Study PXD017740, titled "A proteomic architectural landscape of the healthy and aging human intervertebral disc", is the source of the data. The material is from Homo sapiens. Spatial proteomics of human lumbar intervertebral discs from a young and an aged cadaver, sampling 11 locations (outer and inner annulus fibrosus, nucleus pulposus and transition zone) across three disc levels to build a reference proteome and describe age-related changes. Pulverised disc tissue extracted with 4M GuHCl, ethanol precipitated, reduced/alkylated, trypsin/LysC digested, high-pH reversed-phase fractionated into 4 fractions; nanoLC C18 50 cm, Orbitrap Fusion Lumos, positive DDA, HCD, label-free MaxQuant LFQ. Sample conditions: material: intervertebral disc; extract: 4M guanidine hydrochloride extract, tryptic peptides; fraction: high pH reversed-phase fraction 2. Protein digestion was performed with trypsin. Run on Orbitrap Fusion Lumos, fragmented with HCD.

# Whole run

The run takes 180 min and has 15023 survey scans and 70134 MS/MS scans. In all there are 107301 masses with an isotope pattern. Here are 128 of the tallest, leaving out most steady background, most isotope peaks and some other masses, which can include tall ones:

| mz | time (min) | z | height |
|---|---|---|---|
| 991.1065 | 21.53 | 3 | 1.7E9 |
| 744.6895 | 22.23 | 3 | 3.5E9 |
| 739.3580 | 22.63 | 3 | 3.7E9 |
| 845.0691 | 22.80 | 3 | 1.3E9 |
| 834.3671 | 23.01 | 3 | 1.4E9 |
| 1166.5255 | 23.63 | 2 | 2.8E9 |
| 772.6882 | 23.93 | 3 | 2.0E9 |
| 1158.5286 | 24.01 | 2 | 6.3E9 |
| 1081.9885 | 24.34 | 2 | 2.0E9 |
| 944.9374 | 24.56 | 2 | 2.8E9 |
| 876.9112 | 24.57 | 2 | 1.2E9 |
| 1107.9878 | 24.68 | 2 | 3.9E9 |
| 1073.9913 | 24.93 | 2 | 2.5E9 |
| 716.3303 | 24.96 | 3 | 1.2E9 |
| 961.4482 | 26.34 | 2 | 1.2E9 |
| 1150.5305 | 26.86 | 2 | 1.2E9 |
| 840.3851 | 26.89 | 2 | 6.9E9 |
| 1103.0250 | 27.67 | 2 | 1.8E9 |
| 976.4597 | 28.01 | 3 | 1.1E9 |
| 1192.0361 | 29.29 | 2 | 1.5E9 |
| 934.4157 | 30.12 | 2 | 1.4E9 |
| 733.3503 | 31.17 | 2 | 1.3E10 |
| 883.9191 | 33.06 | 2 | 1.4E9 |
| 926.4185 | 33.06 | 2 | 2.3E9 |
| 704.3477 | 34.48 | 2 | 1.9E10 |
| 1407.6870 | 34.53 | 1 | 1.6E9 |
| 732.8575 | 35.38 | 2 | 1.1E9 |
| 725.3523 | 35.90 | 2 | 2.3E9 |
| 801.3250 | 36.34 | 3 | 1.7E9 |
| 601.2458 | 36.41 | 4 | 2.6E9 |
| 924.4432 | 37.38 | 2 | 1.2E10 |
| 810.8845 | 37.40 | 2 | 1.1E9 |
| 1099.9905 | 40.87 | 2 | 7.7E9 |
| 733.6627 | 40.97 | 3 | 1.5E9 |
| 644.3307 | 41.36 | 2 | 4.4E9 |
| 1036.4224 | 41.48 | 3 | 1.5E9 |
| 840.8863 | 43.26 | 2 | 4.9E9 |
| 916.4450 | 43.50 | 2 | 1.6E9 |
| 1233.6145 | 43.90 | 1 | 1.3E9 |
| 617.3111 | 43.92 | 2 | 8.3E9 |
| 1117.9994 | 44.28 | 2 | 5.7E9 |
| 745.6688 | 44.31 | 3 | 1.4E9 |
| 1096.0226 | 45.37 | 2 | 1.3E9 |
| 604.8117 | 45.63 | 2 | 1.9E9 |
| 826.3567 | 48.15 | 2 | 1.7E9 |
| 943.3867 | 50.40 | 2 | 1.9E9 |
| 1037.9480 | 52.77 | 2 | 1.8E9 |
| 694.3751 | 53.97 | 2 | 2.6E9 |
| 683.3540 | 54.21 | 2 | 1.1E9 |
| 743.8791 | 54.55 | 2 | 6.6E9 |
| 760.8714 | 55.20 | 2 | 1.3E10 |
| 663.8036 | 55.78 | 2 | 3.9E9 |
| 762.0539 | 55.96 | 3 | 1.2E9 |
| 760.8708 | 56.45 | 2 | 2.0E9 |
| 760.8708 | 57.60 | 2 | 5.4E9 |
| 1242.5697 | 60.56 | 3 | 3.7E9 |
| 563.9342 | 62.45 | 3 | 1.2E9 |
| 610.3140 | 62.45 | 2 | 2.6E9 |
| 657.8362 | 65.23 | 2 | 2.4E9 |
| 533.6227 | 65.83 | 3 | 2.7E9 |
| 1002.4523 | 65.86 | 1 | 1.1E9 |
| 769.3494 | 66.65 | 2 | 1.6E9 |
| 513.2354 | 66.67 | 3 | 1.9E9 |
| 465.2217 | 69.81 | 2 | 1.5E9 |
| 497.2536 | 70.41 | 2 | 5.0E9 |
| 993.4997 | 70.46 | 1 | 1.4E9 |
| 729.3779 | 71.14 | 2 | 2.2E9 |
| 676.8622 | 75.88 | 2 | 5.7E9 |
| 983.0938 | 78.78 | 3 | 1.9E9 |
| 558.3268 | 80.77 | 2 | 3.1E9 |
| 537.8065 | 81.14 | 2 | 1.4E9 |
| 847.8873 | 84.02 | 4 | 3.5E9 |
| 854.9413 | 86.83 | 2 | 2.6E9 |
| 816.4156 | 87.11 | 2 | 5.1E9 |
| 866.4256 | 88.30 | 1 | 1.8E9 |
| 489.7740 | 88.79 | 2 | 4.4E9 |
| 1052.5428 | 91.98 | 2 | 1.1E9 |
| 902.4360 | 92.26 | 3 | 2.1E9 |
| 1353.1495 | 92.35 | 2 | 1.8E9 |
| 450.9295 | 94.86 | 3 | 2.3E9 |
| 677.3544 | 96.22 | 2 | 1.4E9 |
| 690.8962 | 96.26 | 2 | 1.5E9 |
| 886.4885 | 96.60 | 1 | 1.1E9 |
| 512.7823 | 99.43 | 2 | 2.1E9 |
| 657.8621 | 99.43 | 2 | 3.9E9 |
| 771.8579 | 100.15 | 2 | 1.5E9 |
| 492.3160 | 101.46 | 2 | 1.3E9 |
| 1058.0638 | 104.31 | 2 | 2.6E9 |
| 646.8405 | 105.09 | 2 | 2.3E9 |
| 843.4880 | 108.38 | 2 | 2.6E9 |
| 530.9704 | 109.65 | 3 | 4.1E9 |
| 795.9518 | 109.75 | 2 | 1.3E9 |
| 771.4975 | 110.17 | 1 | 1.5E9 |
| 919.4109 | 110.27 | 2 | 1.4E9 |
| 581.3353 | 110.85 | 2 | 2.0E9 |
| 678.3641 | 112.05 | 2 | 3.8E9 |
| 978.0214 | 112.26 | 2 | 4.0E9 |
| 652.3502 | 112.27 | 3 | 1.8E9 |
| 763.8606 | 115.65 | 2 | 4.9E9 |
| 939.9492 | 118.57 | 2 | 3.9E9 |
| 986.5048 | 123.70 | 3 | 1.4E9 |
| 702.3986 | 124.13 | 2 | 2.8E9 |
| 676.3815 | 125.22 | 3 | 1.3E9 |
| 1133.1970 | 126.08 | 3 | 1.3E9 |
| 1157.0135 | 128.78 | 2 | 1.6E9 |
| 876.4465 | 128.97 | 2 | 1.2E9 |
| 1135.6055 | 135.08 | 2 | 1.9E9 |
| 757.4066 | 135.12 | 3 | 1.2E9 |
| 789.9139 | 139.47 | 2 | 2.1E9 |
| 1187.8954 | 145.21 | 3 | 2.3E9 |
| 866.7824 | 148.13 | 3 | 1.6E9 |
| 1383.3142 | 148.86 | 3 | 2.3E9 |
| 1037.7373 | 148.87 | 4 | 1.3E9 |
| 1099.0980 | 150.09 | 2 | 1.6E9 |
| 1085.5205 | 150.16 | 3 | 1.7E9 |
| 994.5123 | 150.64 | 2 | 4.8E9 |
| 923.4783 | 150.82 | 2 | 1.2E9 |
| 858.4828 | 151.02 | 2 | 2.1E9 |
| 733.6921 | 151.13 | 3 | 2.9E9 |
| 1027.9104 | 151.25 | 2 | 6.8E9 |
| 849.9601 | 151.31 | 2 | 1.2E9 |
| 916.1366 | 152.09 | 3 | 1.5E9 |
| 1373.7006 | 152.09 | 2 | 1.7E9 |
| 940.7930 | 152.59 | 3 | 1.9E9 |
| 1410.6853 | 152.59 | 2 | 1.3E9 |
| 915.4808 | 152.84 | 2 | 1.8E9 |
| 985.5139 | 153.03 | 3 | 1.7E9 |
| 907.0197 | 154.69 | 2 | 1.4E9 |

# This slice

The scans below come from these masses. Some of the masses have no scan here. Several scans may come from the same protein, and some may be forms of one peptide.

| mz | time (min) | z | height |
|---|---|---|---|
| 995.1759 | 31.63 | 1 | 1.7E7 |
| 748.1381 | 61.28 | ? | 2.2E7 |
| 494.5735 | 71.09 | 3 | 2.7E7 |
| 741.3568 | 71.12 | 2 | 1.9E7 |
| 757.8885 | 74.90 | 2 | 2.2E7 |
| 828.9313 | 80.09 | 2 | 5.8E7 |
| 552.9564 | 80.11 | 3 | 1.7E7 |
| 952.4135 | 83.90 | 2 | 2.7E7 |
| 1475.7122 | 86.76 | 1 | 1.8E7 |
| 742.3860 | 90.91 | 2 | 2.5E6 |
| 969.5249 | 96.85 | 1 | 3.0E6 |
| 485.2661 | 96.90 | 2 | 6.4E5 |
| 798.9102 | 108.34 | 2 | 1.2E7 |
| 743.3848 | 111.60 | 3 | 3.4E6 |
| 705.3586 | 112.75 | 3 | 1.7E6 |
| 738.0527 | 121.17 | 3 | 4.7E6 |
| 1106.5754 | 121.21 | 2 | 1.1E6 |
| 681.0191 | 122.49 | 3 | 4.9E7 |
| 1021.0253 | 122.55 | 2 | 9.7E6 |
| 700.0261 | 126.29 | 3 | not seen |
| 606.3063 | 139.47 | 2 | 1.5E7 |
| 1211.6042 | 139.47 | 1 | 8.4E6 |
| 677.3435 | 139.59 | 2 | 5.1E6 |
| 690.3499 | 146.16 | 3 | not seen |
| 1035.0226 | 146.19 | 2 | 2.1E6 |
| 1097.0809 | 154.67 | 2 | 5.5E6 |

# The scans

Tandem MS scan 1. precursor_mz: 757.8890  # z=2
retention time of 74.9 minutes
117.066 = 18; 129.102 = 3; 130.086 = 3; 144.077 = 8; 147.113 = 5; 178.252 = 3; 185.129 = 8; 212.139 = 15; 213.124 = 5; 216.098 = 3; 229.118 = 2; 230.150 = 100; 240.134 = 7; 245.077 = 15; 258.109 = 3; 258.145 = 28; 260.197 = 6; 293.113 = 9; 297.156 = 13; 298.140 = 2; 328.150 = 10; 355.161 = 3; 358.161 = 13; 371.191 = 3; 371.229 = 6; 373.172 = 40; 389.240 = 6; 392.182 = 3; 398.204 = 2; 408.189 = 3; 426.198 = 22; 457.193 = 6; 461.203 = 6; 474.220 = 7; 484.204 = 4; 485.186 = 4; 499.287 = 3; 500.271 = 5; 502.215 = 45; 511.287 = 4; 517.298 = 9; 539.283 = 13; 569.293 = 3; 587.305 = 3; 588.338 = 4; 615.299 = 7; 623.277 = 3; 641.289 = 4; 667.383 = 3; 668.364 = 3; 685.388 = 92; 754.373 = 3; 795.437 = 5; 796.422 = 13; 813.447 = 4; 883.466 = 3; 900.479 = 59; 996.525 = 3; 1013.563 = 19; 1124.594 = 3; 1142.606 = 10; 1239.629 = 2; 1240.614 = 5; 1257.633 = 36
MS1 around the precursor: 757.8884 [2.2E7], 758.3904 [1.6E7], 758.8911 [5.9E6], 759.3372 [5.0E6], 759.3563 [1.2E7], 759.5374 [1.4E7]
Proposed peptide: [+57.0215]-SLDEISQPAQELK
Estimated probability: 0.60
Close rivals: none close
From: Collagen alpha-3(VI) chain (COL6A3, P12111), if the peptide is right
Labelled peaks: 230.150 = a2, 685.388 = y6, 900.479 = y8, 502.215 = b4, 373.172 = b3, 1257.633 = y11, 258.145 = b2, 426.198 = int PAQE, 1013.563 = y9, 117.066 = a1, 245.077 = int DE, 297.156 = int QPA, 796.422 = y7-NH3, 358.161 = int LDE, 539.283 = int PAQEL, 1142.606 = y10, 517.298 = y4, 615.299 = b5, 474.220 = a4, 240.134 = b2-H2O, 389.240 = y3, 371.229 = y3-H2O, 260.197 = y2, 147.113 = y1, 795.437 = y7-H2O, 500.271 = y4-NH3, 1240.614 = y11-NH3, 484.204 = b4-H2O, 588.338 = y5, 813.447 = y7, 668.364 = y6-NH3, 667.383 = y6-H2O, 587.305 = a5, 371.191 = int QEL, 258.109 = int QE, 499.287 = y4-H2O, 216.098 = int SQ, 355.161 = b3-H2O, 1124.594 = y10-H2O, 130.086 = y1-NH3, 129.102 = y1-H2O, 229.118 = int LD, 1239.629 = y11-H2O

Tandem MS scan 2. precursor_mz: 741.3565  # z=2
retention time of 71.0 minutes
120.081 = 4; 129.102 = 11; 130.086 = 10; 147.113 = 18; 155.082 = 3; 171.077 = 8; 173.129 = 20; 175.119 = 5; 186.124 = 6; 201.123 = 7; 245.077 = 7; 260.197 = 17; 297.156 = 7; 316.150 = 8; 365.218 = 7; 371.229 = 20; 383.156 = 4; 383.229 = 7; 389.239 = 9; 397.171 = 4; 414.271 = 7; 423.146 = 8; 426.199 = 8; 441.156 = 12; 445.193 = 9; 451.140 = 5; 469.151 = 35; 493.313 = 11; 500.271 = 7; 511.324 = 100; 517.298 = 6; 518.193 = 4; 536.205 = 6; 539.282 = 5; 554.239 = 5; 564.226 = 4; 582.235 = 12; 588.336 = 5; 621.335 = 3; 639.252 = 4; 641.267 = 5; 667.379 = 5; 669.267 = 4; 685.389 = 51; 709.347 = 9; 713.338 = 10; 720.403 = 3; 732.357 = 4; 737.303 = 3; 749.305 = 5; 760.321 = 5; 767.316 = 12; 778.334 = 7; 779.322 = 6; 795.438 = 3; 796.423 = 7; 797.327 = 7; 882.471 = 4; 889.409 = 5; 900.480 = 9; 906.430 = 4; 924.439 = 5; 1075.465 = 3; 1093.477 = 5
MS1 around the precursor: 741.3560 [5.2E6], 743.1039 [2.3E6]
Proposed peptide: SLDEISQPAQELK, carrying an aluminium ion in place of three protons (+23.958 Da) at an undetermined site
Estimated probability: 0.90
Close rivals: none close
From: Collagen alpha-3(VI) chain (COL6A3, P12111)
Labelled peaks: 685.389 = y6, 469.151 = b4, 371.229 = y3-H2O, 173.129 = a2, 147.113 = y1, 260.197 = y2, 441.156 = a4, 582.235 = b5, 129.102 = y1-H2O, 130.086 = y1-NH3, 389.239 = y3, 900.480 = y8, 426.199 = int PAQE, 316.150 = b3, 201.123 = b2, 796.423 = y7-NH3, 500.271 = y4-NH3, 797.327 = b7, 297.156 = int QPA, 517.298 = y4, 779.322 = b7-H2O, 667.379 = y6-H2O, 539.282 = int PAQEL, 554.239 = a5, 451.140 = b4-H2O, 588.336 = y5, 1093.477 = b10, 564.226 = b5-H2O, 882.471 = y8-H2O, 732.357 = precursor-H2O++, 669.267 = b6, 795.438 = y7-H2O, 1075.465 = b10-H2O

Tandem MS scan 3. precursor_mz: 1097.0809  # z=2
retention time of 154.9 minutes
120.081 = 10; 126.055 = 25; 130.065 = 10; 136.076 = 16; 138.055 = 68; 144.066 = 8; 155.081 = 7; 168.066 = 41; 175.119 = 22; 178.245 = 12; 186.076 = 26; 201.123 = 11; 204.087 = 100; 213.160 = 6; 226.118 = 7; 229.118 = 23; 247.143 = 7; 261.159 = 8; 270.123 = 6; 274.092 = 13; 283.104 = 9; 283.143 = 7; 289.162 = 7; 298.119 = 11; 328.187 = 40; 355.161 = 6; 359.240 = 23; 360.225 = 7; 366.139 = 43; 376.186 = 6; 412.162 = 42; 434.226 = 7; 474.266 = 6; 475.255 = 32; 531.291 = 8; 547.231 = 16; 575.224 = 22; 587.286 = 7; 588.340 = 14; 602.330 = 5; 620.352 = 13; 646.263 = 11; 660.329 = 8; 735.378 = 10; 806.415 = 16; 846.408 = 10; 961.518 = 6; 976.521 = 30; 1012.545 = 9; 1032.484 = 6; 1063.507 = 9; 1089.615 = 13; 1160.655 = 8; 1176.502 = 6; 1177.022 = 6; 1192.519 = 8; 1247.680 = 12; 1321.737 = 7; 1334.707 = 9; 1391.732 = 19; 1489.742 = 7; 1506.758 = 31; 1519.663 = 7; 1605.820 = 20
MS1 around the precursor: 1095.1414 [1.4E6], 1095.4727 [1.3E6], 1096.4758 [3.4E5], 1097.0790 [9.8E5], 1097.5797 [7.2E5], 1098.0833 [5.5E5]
Proposed peptide: DIVFLVDGSSALGLAN[+0.9840]FNAIR
Estimated probability: 0.65
Close rivals: DIVFLVDGSSALGLANFN[+0.9840]AIR (confidence 0.35)
The site of the modification is ambiguous.
From: Collagen alpha-3(VI) chain (COL6A3, P12111)
Labelled peaks for the leading candidate: 328.187 = b3, 475.255 = b4, 1506.758 = y15, 976.521 = y9, 229.118 = b2, 359.240 = y3, 175.119 = y1, 1605.820 = y16, 1391.732 = y14, 806.415 = y7, 588.340 = b5, 620.352 = y5, 1089.615 = y10, 1247.680 = y12, 201.123 = a2, 735.378 = y6, 120.081 = immonium F, 1334.707 = y13

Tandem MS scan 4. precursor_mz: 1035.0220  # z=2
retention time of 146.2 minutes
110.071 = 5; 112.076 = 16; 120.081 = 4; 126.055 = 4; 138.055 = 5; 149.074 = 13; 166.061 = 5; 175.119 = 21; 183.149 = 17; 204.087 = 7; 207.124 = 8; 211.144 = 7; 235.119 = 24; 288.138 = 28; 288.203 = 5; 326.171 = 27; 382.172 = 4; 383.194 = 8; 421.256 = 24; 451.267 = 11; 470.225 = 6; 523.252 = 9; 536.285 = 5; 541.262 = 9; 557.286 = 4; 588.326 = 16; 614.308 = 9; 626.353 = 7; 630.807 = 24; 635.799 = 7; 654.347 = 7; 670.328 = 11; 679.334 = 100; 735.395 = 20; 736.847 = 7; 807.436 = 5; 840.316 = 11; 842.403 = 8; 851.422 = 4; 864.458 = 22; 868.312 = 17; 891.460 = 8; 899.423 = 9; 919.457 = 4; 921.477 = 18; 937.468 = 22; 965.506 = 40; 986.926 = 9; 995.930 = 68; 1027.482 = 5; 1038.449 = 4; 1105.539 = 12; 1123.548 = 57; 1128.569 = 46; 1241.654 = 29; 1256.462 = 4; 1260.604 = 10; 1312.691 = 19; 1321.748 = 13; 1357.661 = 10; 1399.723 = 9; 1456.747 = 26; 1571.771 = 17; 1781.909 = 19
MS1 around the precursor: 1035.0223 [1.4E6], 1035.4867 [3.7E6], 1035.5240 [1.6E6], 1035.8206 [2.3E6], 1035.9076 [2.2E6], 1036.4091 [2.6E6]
Proposed peptide: MK[+27.9949]PLDGSALYTGSALDFVR
Estimated probability: 0.75
Close rivals: [+27.9949]-MKPLDGSALYTGSALDFVR (confidence 0.10)
The site of the modification is ambiguous.
From: Collagen alpha-3(VI) chain (COL6A3, P12111)
Labelled peaks for the leading candidate: 1128.569 = y10, 965.506 = y9, 1241.654 = y11, 288.138 = b2, 326.171 = int PLD, 1456.747 = y14, 421.256 = y3, 864.458 = y8, 175.119 = y1, 1781.909 = y17, 1312.691 = y12, 1571.771 = y15, 670.328 = b6, 541.262 = int PLDGSA, 1399.723 = y13, 383.194 = int PLDG, 891.460 = y17++, 470.225 = int PLDGS, 536.285 = y4, 807.436 = y7, 120.081 = immonium F

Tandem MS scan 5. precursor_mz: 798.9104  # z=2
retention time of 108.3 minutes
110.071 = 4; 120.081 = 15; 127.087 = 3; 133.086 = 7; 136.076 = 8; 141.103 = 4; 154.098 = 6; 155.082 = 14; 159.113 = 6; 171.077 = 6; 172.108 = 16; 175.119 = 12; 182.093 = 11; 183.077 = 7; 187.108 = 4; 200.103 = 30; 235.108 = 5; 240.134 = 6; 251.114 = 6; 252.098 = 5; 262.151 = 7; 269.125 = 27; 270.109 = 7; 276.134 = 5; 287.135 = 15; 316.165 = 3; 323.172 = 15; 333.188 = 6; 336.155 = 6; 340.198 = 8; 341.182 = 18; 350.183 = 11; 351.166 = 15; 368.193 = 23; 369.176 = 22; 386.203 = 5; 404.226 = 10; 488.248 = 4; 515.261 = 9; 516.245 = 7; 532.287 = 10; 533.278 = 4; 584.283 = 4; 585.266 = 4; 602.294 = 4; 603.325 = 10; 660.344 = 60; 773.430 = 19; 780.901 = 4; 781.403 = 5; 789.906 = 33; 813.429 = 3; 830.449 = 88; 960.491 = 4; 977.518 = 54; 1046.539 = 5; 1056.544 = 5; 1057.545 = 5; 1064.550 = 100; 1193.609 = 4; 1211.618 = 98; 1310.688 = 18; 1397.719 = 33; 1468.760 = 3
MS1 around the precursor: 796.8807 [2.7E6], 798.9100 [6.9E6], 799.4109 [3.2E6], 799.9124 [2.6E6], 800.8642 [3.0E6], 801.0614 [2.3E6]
Proposed peptide: QASVFSFGLGAQAASR
Estimated probability: 0.99
Close rivals: none close
From: Collagen alpha-3(VI) chain (COL6A3, P12111)
Labelled peaks: 1064.550 = y11, 1211.618 = y12, 830.449 = y9, 660.344 = y7, 977.518 = y10, 789.906 = precursor-H2O++, 1397.719 = y14, 200.103 = b2, 269.125 = b3-H2O, 368.193 = b4-H2O, 369.176 = b4-NH3, 773.430 = y8, 1310.688 = y13, 172.108 = a2, 120.081 = immonium F, 287.135 = b3, 175.119 = y1, 182.093 = b2-H2O, 404.226 = y4, 603.325 = y6, 532.287 = y5, 515.261 = b5-H2O, 516.245 = b5-NH3, 183.077 = b2-NH3, 262.151 = y2, 270.109 = b3-NH3, 159.113 = int SV-CO, 333.188 = y3, 386.203 = b4, 1046.539 = y11-H2O, 235.108 = int FS, 602.294 = b6-H2O, 187.108 = int SV, 533.278 = b5, 960.491 = y10-NH3, 1468.760 = y15, 316.165 = y3-NH3, 813.429 = y9-NH3

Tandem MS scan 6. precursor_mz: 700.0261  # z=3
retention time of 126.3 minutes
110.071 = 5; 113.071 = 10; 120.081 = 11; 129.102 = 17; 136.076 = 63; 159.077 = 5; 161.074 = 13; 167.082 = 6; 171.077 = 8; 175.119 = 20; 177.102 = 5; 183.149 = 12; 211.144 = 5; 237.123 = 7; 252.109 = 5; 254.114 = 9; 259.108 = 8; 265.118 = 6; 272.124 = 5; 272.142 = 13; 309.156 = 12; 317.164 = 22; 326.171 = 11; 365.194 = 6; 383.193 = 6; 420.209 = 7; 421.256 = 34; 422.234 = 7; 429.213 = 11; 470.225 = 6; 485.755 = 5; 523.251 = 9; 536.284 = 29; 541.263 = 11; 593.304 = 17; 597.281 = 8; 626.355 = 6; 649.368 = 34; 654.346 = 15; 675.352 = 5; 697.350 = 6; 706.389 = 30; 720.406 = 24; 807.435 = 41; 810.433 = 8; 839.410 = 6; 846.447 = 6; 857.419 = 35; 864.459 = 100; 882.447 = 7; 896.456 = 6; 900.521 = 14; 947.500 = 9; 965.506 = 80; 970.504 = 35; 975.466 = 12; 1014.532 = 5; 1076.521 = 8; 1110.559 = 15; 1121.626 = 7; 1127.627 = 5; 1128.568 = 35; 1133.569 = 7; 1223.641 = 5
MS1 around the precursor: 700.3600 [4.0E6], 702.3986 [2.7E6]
Proposed peptide: [+57.0215]-MKPLDGSALYTGSALDFVR
Estimated probability: 0.45
Close rivals: MK[+57.0215]PLDGSALYTGSALDFVR (confidence 0.20); M[+57.0215]KPLDGSALYTGSALDFVR (confidence 0.10)
The site of the modification is ambiguous.
From: Collagen alpha-3(VI) chain (COL6A3, P12111), if the peptide is right
Labelled peaks for the leading candidate: 864.459 = y8, 965.506 = y9, 136.076 = immonium Y, 807.435 = y7, 857.419 = b8, 1128.568 = y10, 970.504 = b9, 421.256 = y3, 649.368 = y5, 536.284 = y4, 720.406 = y6, 317.164 = b2, 175.119 = y1, 1110.559 = y10-H2O, 161.074 = a1, 183.149 = int PL-CO, 326.171 = int PLD, 120.081 = immonium F, 541.263 = int PLDGSA, 429.213 = b8++, 947.500 = y9-H2O, 420.209 = b8-H2O++, 237.123 = int YT-CO, 882.447 = y17-H2O++, 1133.569 = b10, 383.193 = int PLDG, 846.447 = y8-H2O, 470.225 = int PLDGS, 839.410 = b16++, 265.118 = int YT, 211.144 = int PL, 159.077 = int SA, 1223.641 = y11-H2O, 485.755 = b9++

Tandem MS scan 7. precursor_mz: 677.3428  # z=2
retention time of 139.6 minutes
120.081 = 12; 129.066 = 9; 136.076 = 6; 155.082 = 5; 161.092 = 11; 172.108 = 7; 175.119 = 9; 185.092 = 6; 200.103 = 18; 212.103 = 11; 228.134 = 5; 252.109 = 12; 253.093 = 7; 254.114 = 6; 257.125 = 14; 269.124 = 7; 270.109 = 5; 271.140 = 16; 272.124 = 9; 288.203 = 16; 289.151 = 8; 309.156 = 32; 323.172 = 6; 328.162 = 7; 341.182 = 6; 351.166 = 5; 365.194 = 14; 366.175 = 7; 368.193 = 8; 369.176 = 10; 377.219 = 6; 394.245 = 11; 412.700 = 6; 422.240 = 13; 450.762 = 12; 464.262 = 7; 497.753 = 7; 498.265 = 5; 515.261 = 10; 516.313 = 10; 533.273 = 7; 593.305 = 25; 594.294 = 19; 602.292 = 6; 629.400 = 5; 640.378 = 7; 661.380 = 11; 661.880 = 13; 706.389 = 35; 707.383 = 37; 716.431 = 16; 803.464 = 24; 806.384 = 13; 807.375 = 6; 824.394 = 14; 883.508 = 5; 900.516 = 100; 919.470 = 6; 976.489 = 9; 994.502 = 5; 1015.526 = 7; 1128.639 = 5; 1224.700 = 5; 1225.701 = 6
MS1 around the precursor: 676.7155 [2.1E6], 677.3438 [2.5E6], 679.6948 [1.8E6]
Compared with scan 5, this peptide measures about 243.14 Da lighter. Shared peaks include scan 5's b2 and b5. Moved by the same mass: that scan's y4 to 161.092 (y2 here), y5 to 289.151 (y3 here).
Proposed peptide: QASVFSFGLGAQAA
Estimated probability: 0.90
Close rivals: none close
From: Collagen alpha-3(VI) chain (COL6A3, P12111)
Labelled peaks: 200.103 = b2, 271.140 = y3-H2O, 257.125 = int GAQ, 824.394 = b8, 806.384 = b8-H2O, 120.081 = immonium F, 161.092 = y2, 515.261 = b5-H2O, 369.176 = b4-NH3, 976.489 = b10-H2O, 272.124 = y3-NH3, 289.151 = y3, 368.193 = b4-H2O, 328.162 = int GAQA, 172.108 = a2, 533.273 = b5, 269.124 = b3-H2O, 602.292 = b6-H2O, 919.470 = b9-H2O, 807.375 = b8-NH3, 270.109 = b3-NH3, 994.502 = b10, 228.134 = int GLG

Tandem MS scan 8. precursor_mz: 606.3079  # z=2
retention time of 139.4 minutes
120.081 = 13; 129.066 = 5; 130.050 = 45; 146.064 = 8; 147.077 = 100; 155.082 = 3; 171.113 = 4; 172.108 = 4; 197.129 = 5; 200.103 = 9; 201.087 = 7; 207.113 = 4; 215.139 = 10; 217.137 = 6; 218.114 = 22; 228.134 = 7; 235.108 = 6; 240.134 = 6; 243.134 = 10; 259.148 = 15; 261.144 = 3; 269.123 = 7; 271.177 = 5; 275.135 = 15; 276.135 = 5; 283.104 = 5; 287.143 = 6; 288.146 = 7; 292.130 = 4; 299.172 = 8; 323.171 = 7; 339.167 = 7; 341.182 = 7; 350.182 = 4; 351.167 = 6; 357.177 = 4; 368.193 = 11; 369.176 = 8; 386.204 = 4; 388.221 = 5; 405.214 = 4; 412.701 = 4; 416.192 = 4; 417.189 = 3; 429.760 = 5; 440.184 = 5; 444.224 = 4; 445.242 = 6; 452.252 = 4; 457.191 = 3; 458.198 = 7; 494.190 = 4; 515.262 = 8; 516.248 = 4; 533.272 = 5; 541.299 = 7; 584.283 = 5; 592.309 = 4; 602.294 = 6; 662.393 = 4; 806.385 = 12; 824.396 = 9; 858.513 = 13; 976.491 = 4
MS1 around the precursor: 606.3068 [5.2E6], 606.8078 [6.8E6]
Relative to scan 7, this peptide measures about 142.07 Da lighter. The peaks in common include that scan's b2, b5 and b8. Moved by the same mass: scan 7's y3 to 147.077 (y1 here).
Proposed peptide: QASVFSFGLGAQ
Estimated probability: 0.99
Close rivals: none close
From: Collagen alpha-3(VI) chain (COL6A3, P12111)
Labelled peaks: 147.077 = y1, 130.050 = y1-NH3, 218.114 = y2, 275.135 = y3, 120.081 = immonium F, 806.385 = b8-H2O, 368.193 = b4-H2O, 200.103 = b2, 824.396 = b8, 299.172 = int GLGA, 515.262 = b5-H2O, 369.176 = b4-NH3, 201.087 = y2-NH3, 228.134 = int GLG, 269.123 = b3-H2O, 235.108 = int FS, 602.294 = b6-H2O, 445.242 = y5, 388.221 = y4, 129.066 = y1-H2O, 533.272 = b5, 207.113 = int FS-CO, 172.108 = a2, 292.130 = int SFG, 976.491 = b10-H2O, 592.309 = y6, 171.113 = int GL, 516.248 = b5-NH3, 386.204 = b4, 405.214 = int ASVF

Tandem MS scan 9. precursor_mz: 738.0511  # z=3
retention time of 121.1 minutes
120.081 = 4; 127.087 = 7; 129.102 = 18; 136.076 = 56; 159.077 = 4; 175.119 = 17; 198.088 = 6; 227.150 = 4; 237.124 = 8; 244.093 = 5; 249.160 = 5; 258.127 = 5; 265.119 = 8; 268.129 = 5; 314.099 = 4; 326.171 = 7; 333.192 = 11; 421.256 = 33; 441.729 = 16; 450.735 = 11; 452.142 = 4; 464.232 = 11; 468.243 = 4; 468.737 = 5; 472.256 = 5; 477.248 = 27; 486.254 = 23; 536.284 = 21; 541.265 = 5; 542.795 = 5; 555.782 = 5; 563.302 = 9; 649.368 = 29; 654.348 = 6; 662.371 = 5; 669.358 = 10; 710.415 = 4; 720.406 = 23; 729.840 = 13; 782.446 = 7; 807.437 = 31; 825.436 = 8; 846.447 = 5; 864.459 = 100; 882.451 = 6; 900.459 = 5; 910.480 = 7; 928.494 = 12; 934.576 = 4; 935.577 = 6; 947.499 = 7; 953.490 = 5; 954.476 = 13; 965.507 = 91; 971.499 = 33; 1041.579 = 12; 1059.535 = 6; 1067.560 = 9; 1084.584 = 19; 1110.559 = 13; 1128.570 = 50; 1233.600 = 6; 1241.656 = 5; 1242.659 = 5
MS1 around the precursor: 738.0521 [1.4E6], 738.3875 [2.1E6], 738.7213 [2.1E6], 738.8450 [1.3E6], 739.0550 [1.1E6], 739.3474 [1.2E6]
Proposed peptide: KMK[+43.0058]PLDGSALYTGSALDFVR
Estimated probability: 0.85
Close rivals: none close
From: Collagen alpha-3(VI) chain (COL6A3, P12111)
Labelled peaks: 864.459 = y8, 965.507 = y9, 136.076 = immonium Y, 1128.570 = y10, 421.256 = y3, 971.499 = b9, 807.437 = y7, 649.368 = y5, 477.248 = b9-H2O++, 486.254 = b9++, 720.406 = y6, 536.284 = y4, 1084.584 = b10, 175.119 = y1, 441.729 = b8-H2O++, 1110.559 = y10-H2O, 954.476 = b9-NH3, 450.735 = b8++, 1067.560 = b10-NH3, 265.119 = int YT, 237.124 = int YT-CO, 947.499 = y9-H2O, 326.171 = int PLD, 882.451 = b8-H2O, 900.459 = b8, 555.782 = y10-H2O++, 1242.659 = y11 M+1, 846.447 = y8-H2O, 542.795 = b10++, 953.490 = b9-H2O, 1241.656 = y11, 541.265 = int PLDGSA, 159.077 = int SA, 120.081 = immonium F

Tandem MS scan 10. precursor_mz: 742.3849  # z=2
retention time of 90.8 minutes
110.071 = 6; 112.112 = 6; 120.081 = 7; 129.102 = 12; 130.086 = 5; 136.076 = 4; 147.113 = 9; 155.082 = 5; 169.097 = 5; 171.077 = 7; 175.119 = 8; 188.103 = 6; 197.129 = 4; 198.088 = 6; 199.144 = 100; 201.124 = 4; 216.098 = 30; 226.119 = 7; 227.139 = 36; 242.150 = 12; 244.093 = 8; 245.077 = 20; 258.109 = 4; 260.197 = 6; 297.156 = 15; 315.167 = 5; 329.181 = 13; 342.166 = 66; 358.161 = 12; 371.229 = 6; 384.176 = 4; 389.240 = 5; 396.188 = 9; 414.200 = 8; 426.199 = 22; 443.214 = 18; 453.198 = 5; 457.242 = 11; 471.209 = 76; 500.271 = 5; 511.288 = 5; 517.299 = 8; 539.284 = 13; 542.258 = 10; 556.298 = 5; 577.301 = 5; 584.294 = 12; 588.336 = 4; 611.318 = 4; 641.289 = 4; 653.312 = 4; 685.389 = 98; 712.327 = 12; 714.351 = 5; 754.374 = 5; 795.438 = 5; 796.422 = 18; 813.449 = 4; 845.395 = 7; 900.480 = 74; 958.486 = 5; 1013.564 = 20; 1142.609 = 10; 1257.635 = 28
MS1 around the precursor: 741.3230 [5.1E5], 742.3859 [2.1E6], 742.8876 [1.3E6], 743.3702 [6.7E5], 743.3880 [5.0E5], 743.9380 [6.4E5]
Against scan 2, this peptide measures about 2.06 Da heavier. The peaks in common include that scan's y1, y2, y3, y4, y5, y6 and y8. Shifted by that mass: that scan's b4 to 471.209, b5 to 584.294.
Proposed peptide: [+26.0157]-SLDEISQPAQELK
Estimated probability: 0.85
Close rivals: none close
From: Collagen alpha-3(VI) chain (COL6A3, P12111)
Labelled peaks: 199.144 = a2, 685.389 = y6, 471.209 = b4, 900.480 = y8, 342.166 = b3, 227.139 = b2, 216.098 = int SQ, 1257.635 = y11, 426.199 = int PAQE, 1013.564 = y9, 245.077 = int DE, 443.214 = a4, 796.422 = y7-NH3, 297.156 = int QPA, 329.181 = int ISQ, 539.284 = int PAQEL, 584.294 = b5, 358.161 = int LDE, 129.102 = y1-H2O, 1142.609 = y10, 147.113 = y1, 517.299 = y4, 226.119 = int QP, 371.229 = y3-H2O, 188.103 = int SQ-CO, 260.197 = y2, 198.088 = int SQ-H2O, 130.086 = y1-NH3, 500.271 = y4-NH3, 169.097 = int PA, 389.240 = y3, 795.438 = y7-H2O, 556.298 = a5, 453.198 = b4-H2O, 588.336 = y5, 813.449 = y7, 258.109 = int QE, 653.312 = b6-H2O, 201.124 = int IS

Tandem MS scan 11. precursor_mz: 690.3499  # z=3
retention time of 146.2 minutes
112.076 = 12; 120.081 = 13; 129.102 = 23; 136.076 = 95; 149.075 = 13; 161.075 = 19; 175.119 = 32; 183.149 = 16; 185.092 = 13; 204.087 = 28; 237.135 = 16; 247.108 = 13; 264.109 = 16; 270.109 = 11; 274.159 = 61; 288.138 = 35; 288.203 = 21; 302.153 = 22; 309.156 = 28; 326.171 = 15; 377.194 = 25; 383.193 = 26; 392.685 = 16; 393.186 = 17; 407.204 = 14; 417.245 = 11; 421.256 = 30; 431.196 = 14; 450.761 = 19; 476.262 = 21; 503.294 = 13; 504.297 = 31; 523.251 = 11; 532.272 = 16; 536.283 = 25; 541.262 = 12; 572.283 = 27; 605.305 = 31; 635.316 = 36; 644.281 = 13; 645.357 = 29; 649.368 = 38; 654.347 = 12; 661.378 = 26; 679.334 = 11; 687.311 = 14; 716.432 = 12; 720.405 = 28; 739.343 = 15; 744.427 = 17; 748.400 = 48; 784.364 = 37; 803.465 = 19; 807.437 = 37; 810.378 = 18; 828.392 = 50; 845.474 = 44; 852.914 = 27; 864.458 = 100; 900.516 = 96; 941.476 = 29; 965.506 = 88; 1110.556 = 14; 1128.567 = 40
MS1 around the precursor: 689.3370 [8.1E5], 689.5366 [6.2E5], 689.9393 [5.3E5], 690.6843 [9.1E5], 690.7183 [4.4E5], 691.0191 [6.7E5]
Against scan 9, this peptide measures about 143.10 Da lighter. The peaks in common include that scan's y3, y4, y5, y6, y7, y8, y9 and y10. Shifted by that mass: that scan's b9 to 828.392 (b8 here), b10 to 941.476 (b9 here).
Proposed peptide: MK[+27.9949]PLDGSALYTGSALDFVR
Estimated probability: 0.55
Close rivals: [+27.9949]-MKPLDGSALYTGSALDFVR (confidence 0.35)
The site of the modification is ambiguous.
From: Collagen alpha-3(VI) chain (COL6A3, P12111)
Labelled peaks for the leading candidate: 864.458 = y8, 136.076 = immonium Y, 965.506 = y9, 828.392 = b8, 1128.567 = y10, 649.368 = y5, 807.437 = y7, 288.138 = b2, 175.119 = y1, 421.256 = y3, 941.476 = b9, 720.405 = y6, 383.193 = int PLDG, 536.283 = y4, 810.378 = b8-H2O, 739.343 = b7-H2O, 326.171 = int PLD, 1110.556 = y10-H2O, 120.081 = immonium F, 541.262 = int PLDGSA

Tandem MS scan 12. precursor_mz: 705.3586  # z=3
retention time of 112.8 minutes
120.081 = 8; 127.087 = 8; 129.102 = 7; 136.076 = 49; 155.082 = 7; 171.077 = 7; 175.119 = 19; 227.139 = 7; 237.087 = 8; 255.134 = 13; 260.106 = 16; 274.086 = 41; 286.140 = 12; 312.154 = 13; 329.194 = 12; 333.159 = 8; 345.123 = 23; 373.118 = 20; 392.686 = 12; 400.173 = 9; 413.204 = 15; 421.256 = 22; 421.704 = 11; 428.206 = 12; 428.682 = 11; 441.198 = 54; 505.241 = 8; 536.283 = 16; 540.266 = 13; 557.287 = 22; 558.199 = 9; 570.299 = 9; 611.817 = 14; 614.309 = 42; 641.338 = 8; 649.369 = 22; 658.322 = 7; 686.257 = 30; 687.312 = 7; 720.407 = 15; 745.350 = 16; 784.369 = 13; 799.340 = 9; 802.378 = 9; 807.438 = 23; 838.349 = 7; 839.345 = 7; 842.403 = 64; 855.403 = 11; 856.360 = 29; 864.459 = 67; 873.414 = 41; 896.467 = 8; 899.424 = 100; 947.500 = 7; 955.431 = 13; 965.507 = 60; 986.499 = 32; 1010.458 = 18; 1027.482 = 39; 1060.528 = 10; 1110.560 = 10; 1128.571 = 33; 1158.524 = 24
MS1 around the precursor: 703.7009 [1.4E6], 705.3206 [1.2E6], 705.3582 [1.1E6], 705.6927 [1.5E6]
Proposed peptide: [+57.0215]-M[+15.9949]KPLDGSALYTGSALDFVR
Estimated probability: 0.45
Close rivals: M[+15.9949]K[+57.0215]PLDGSALYTGSALDFVR (confidence 0.20)
The site of the modification is ambiguous.
From: Collagen alpha-3(VI) chain (COL6A3, P12111), if the peptide is right
Labelled peaks for the leading candidate: 864.459 = y8, 965.507 = y9, 136.076 = immonium Y, 873.414 = b8, 1128.571 = y10, 986.499 = b9, 807.438 = y7, 421.256 = y3, 649.369 = y5, 175.119 = y1, 536.283 = y4, 720.407 = y6, 784.369 = b7-H2O, 286.140 = int LDG, 428.206 = b8-H2O++, 392.686 = b7-H2O++, 855.403 = b8-H2O, 1110.560 = y10-H2O, 802.378 = b7, 333.159 = b2, 120.081 = immonium F, 947.500 = y9-H2O, 658.322 = b5

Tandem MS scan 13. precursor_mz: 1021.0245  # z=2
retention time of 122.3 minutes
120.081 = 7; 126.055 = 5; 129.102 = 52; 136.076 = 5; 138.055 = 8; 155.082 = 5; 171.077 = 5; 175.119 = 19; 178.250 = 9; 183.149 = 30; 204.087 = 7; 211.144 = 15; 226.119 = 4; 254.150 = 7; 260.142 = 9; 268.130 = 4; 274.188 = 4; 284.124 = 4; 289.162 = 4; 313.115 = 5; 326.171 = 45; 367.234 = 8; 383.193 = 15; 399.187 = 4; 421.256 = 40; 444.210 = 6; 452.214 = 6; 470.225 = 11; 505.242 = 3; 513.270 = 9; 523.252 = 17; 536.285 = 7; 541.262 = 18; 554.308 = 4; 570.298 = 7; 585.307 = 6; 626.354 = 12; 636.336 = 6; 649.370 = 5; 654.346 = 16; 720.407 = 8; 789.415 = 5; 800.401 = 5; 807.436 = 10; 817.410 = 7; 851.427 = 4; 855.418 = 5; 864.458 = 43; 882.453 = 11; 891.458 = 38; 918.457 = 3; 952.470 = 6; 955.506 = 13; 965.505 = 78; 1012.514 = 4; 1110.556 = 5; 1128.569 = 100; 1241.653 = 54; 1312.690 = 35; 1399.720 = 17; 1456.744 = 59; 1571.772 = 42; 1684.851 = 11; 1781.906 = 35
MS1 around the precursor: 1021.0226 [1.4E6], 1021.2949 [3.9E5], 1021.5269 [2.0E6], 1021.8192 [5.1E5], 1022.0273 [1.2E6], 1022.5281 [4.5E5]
Relative to scan 9, this peptide measures about 171.10 Da lighter. Shared peaks include scan 9's y4, y5, y6, y7, y8, y9, y10 and y11. Moved by the same mass: that scan's b9 to 800.401 (b8 here).
Proposed peptide: MKPLDGSALYTGSALDFVR
Estimated probability: 0.99
Close rivals: none close
From: Collagen alpha-3(VI) chain (COL6A3, P12111)
Labelled peaks: 1128.569 = y10, 965.505 = y9, 1456.744 = y14, 1241.653 = y11, 326.171 = int PLD, 864.458 = y8, 1571.772 = y15, 421.256 = y3, 891.458 = y17++, 1312.690 = y12, 1781.906 = y17, 183.149 = int PL-CO, 175.119 = y1, 541.262 = int PLDGSA, 1399.720 = y13, 211.144 = int PL, 383.193 = int PLDG, 955.506 = y18++, 1684.851 = y16, 470.225 = int PLDGS, 882.453 = y17-H2O++, 807.436 = y7, 260.142 = b2, 720.407 = y6, 536.285 = y4, 120.081 = immonium F, 585.307 = b5, 136.076 = immonium Y, 800.401 = b8, 649.370 = y5, 1110.556 = y10-H2O, 274.188 = y2, 1012.514 = precursor-NH3++

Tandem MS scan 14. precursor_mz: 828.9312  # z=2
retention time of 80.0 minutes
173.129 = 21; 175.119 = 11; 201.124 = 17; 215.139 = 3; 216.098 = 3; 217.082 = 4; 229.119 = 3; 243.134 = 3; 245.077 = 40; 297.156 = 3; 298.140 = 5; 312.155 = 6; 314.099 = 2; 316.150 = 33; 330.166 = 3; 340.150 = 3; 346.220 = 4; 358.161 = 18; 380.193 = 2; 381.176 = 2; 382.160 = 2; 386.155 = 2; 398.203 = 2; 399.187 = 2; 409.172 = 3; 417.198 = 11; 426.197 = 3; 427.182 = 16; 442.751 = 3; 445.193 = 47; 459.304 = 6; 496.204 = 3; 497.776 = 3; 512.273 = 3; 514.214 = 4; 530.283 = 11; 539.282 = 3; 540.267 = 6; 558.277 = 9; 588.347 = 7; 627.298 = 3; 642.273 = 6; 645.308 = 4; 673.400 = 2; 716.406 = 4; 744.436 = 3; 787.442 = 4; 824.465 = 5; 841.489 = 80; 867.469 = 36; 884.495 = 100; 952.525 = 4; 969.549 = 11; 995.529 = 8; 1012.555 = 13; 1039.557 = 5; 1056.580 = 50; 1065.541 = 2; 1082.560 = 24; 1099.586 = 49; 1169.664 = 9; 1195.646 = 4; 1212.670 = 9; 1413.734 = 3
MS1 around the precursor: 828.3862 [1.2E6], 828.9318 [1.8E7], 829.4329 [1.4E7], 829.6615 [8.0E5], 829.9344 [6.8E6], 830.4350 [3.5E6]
Proposed peptide: SLDEISQPAQELK[+43.0058]R
Estimated probability: 0.90
Close rivals: none close
From: Collagen alpha-3(VI) chain (COL6A3, P12111)
Labelled peaks: 884.495 = y7, 1099.586 = y9, 445.193 = b4, 245.077 = int DE, 867.469 = y7-NH3, 316.150 = b3, 1082.560 = y9-NH3, 173.129 = a2, 358.161 = int LDE, 201.124 = b2, 427.182 = b4-H2O, 1012.555 = y8, 530.283 = a5, 175.119 = y1, 417.198 = a4, 558.277 = b5, 1212.670 = y10, 995.529 = y8-NH3, 588.347 = y4, 540.267 = b5-H2O, 459.304 = y3, 312.155 = int EIS-H2O, 298.140 = b3-H2O, 716.406 = y5, 787.442 = y6, 217.082 = int DE-CO, 346.220 = y2, 645.308 = b6, 1195.646 = y10-NH3, 330.166 = int EIS, 216.098 = int SQ, 426.197 = int PAQE, 229.119 = int LD, 627.298 = b6-H2O, 297.156 = int QPA, 497.776 = y8-H2O++, 442.751 = y7++, 215.139 = int EI-CO, 243.134 = int EI, 539.282 = int PAQEL, 340.150 = int LDE-H2O

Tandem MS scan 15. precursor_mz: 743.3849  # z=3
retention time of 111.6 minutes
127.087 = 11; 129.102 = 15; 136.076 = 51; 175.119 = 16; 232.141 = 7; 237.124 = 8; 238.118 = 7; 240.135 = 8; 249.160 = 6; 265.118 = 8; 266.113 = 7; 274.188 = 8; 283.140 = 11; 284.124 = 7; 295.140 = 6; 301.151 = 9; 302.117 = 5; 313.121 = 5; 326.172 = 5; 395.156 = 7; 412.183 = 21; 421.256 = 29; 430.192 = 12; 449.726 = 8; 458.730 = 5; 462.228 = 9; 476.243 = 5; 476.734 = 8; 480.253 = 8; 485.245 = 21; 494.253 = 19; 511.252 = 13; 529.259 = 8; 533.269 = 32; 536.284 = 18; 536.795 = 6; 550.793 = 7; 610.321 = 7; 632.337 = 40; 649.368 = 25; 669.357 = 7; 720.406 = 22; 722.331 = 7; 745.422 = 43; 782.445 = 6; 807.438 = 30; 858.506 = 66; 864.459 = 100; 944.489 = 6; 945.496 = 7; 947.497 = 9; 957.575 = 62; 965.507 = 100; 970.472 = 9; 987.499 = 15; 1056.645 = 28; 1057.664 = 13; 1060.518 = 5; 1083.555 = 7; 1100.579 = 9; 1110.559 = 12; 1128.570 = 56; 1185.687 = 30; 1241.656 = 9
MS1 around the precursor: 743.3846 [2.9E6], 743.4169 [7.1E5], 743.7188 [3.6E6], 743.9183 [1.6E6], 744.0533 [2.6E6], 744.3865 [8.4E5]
Proposed peptide: KM[+15.9949]K[+43.0058]PLDGSALYTGSALDFVR
Estimated probability: 0.40
Close rivals: [+43.0058]-KM[+15.9949]KPLDGSALYTGSALDFVR (confidence 0.15); K[+43.0058]M[+15.9949]KPLDGSALYTGSALDFVR (confidence 0.15); KMK[+43.0058]P[+15.9949]LDGSALYTGSALDFVR (confidence 0.10)
The site of the modification is ambiguous.
From: Collagen alpha-3(VI) chain (COL6A3, P12111)
Labelled peaks for the leading candidate: 965.507 = y9, 864.459 = y8, 1128.570 = y10, 136.076 = immonium Y, 632.337 = y5-NH3, 807.438 = y7, 421.256 = y3, 649.368 = y5, 720.406 = y6, 485.245 = b9-H2O++, 494.253 = b9++, 536.284 = y4, 175.119 = y1, 987.499 = b9, 1110.559 = y10-H2O, 1100.579 = b10, 970.472 = b9-NH3, 947.497 = y9-H2O, 1241.656 = y11, 449.726 = b8-H2O++, 237.124 = int YT-CO, 265.118 = int YT, 274.188 = y2, 550.793 = b10++, 1083.555 = b10-NH3, 326.172 = int PLD, 458.730 = b8++

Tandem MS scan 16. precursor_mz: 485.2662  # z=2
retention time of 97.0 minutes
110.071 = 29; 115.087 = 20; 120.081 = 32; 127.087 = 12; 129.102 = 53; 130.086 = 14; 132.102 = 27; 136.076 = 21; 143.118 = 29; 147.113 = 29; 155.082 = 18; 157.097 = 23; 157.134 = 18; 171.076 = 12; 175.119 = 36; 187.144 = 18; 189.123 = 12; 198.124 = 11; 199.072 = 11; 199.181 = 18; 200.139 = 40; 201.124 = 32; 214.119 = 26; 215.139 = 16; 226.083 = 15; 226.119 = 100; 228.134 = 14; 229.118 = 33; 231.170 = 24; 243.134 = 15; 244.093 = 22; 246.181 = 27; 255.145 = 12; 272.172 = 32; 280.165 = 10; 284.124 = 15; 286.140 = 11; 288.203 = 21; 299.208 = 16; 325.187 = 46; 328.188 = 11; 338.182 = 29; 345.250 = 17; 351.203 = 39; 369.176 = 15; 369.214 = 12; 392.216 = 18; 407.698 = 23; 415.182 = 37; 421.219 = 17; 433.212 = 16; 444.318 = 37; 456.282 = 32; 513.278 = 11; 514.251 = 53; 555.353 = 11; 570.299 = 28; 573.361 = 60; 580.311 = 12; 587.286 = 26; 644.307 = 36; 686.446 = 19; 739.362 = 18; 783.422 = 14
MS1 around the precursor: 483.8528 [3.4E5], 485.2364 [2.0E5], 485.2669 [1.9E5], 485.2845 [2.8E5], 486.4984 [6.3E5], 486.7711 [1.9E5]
Proposed peptide: VEEGVPQVL
Estimated probability: 0.95
Close rivals: none close
From: Collagen alpha-3(VI) chain (COL6A3, P12111)
Labelled peaks: 514.251 = b5, 415.182 = b4, 229.118 = b2, 201.124 = a2, 456.282 = y4, 132.102 = y1, 231.170 = y2, 739.362 = b7, 555.353 = y5

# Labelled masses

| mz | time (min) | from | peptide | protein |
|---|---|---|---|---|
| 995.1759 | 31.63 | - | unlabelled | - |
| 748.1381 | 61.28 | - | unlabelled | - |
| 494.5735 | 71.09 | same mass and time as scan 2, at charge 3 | SLDEISQPAQELK and an aluminium ion in place of three protons (+23.958 Da), position not fixed by the fragments | COL6A3 |
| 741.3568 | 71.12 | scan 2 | SLDEISQPAQELK and an aluminium ion in place of three protons (+23.958 Da), position not fixed by the fragments | COL6A3 |
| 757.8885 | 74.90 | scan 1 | [+57.0215]-SLDEISQPAQELK (uncertain) | COL6A3, if the peptide is right |
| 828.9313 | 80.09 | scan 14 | SLDEISQPAQELK[+43.0058]R | COL6A3 |
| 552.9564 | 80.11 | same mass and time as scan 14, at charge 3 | SLDEISQPAQELK[+43.0058]R | COL6A3 |
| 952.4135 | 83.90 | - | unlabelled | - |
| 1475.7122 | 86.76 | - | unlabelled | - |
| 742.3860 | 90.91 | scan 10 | [+26.0157]-SLDEISQPAQELK | COL6A3 |
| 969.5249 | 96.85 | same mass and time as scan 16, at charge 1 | VEEGVPQVL | COL6A3 |
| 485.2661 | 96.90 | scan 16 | VEEGVPQVL | COL6A3 |
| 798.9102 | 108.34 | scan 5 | QASVFSFGLGAQAASR | COL6A3 |
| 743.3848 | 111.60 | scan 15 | KM[+15.9949]K[+43.0058]PLDGSALYTGSALDFVR (site uncertain) | COL6A3 |
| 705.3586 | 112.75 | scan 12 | [+57.0215]-M[+15.9949]KPLDGSALYTGSALDFVR (only a guess) | COL6A3, if the peptide is right |
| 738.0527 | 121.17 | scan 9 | KMK[+43.0058]PLDGSALYTGSALDFVR | COL6A3 |
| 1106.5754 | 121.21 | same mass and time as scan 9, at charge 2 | KMK[+43.0058]PLDGSALYTGSALDFVR | COL6A3 |
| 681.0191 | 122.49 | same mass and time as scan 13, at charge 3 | MKPLDGSALYTGSALDFVR | COL6A3 |
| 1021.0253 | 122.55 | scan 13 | MKPLDGSALYTGSALDFVR | COL6A3 |
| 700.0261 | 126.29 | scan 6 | [+57.0215]-MKPLDGSALYTGSALDFVR (only a guess) | COL6A3, if the peptide is right |
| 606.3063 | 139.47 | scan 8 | QASVFSFGLGAQ | COL6A3 |
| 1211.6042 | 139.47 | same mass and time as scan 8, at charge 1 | QASVFSFGLGAQ | COL6A3 |
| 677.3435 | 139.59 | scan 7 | QASVFSFGLGAQAA | COL6A3 |
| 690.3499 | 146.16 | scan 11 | MK[+27.9949]PLDGSALYTGSALDFVR (site uncertain) | COL6A3 |
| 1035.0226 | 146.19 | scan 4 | MK[+27.9949]PLDGSALYTGSALDFVR (site uncertain) | COL6A3 |
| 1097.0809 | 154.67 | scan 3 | DIVFLVDGSSALGLAN[+0.9840]FNAIR (site uncertain) | COL6A3 |

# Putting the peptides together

- Scans 2, 3, 4, 5, 7, 8, 9, 10, 11, 13, 14, 15 and 16: 9 peptides of Collagen alpha-3(VI) chain (COL6A3, P12111). These scans cover residues 342-350, 371-386, 445-465, 514-533 and 561-574 of its 3177 residues. Scans 1, 6 and 12 may belong here too.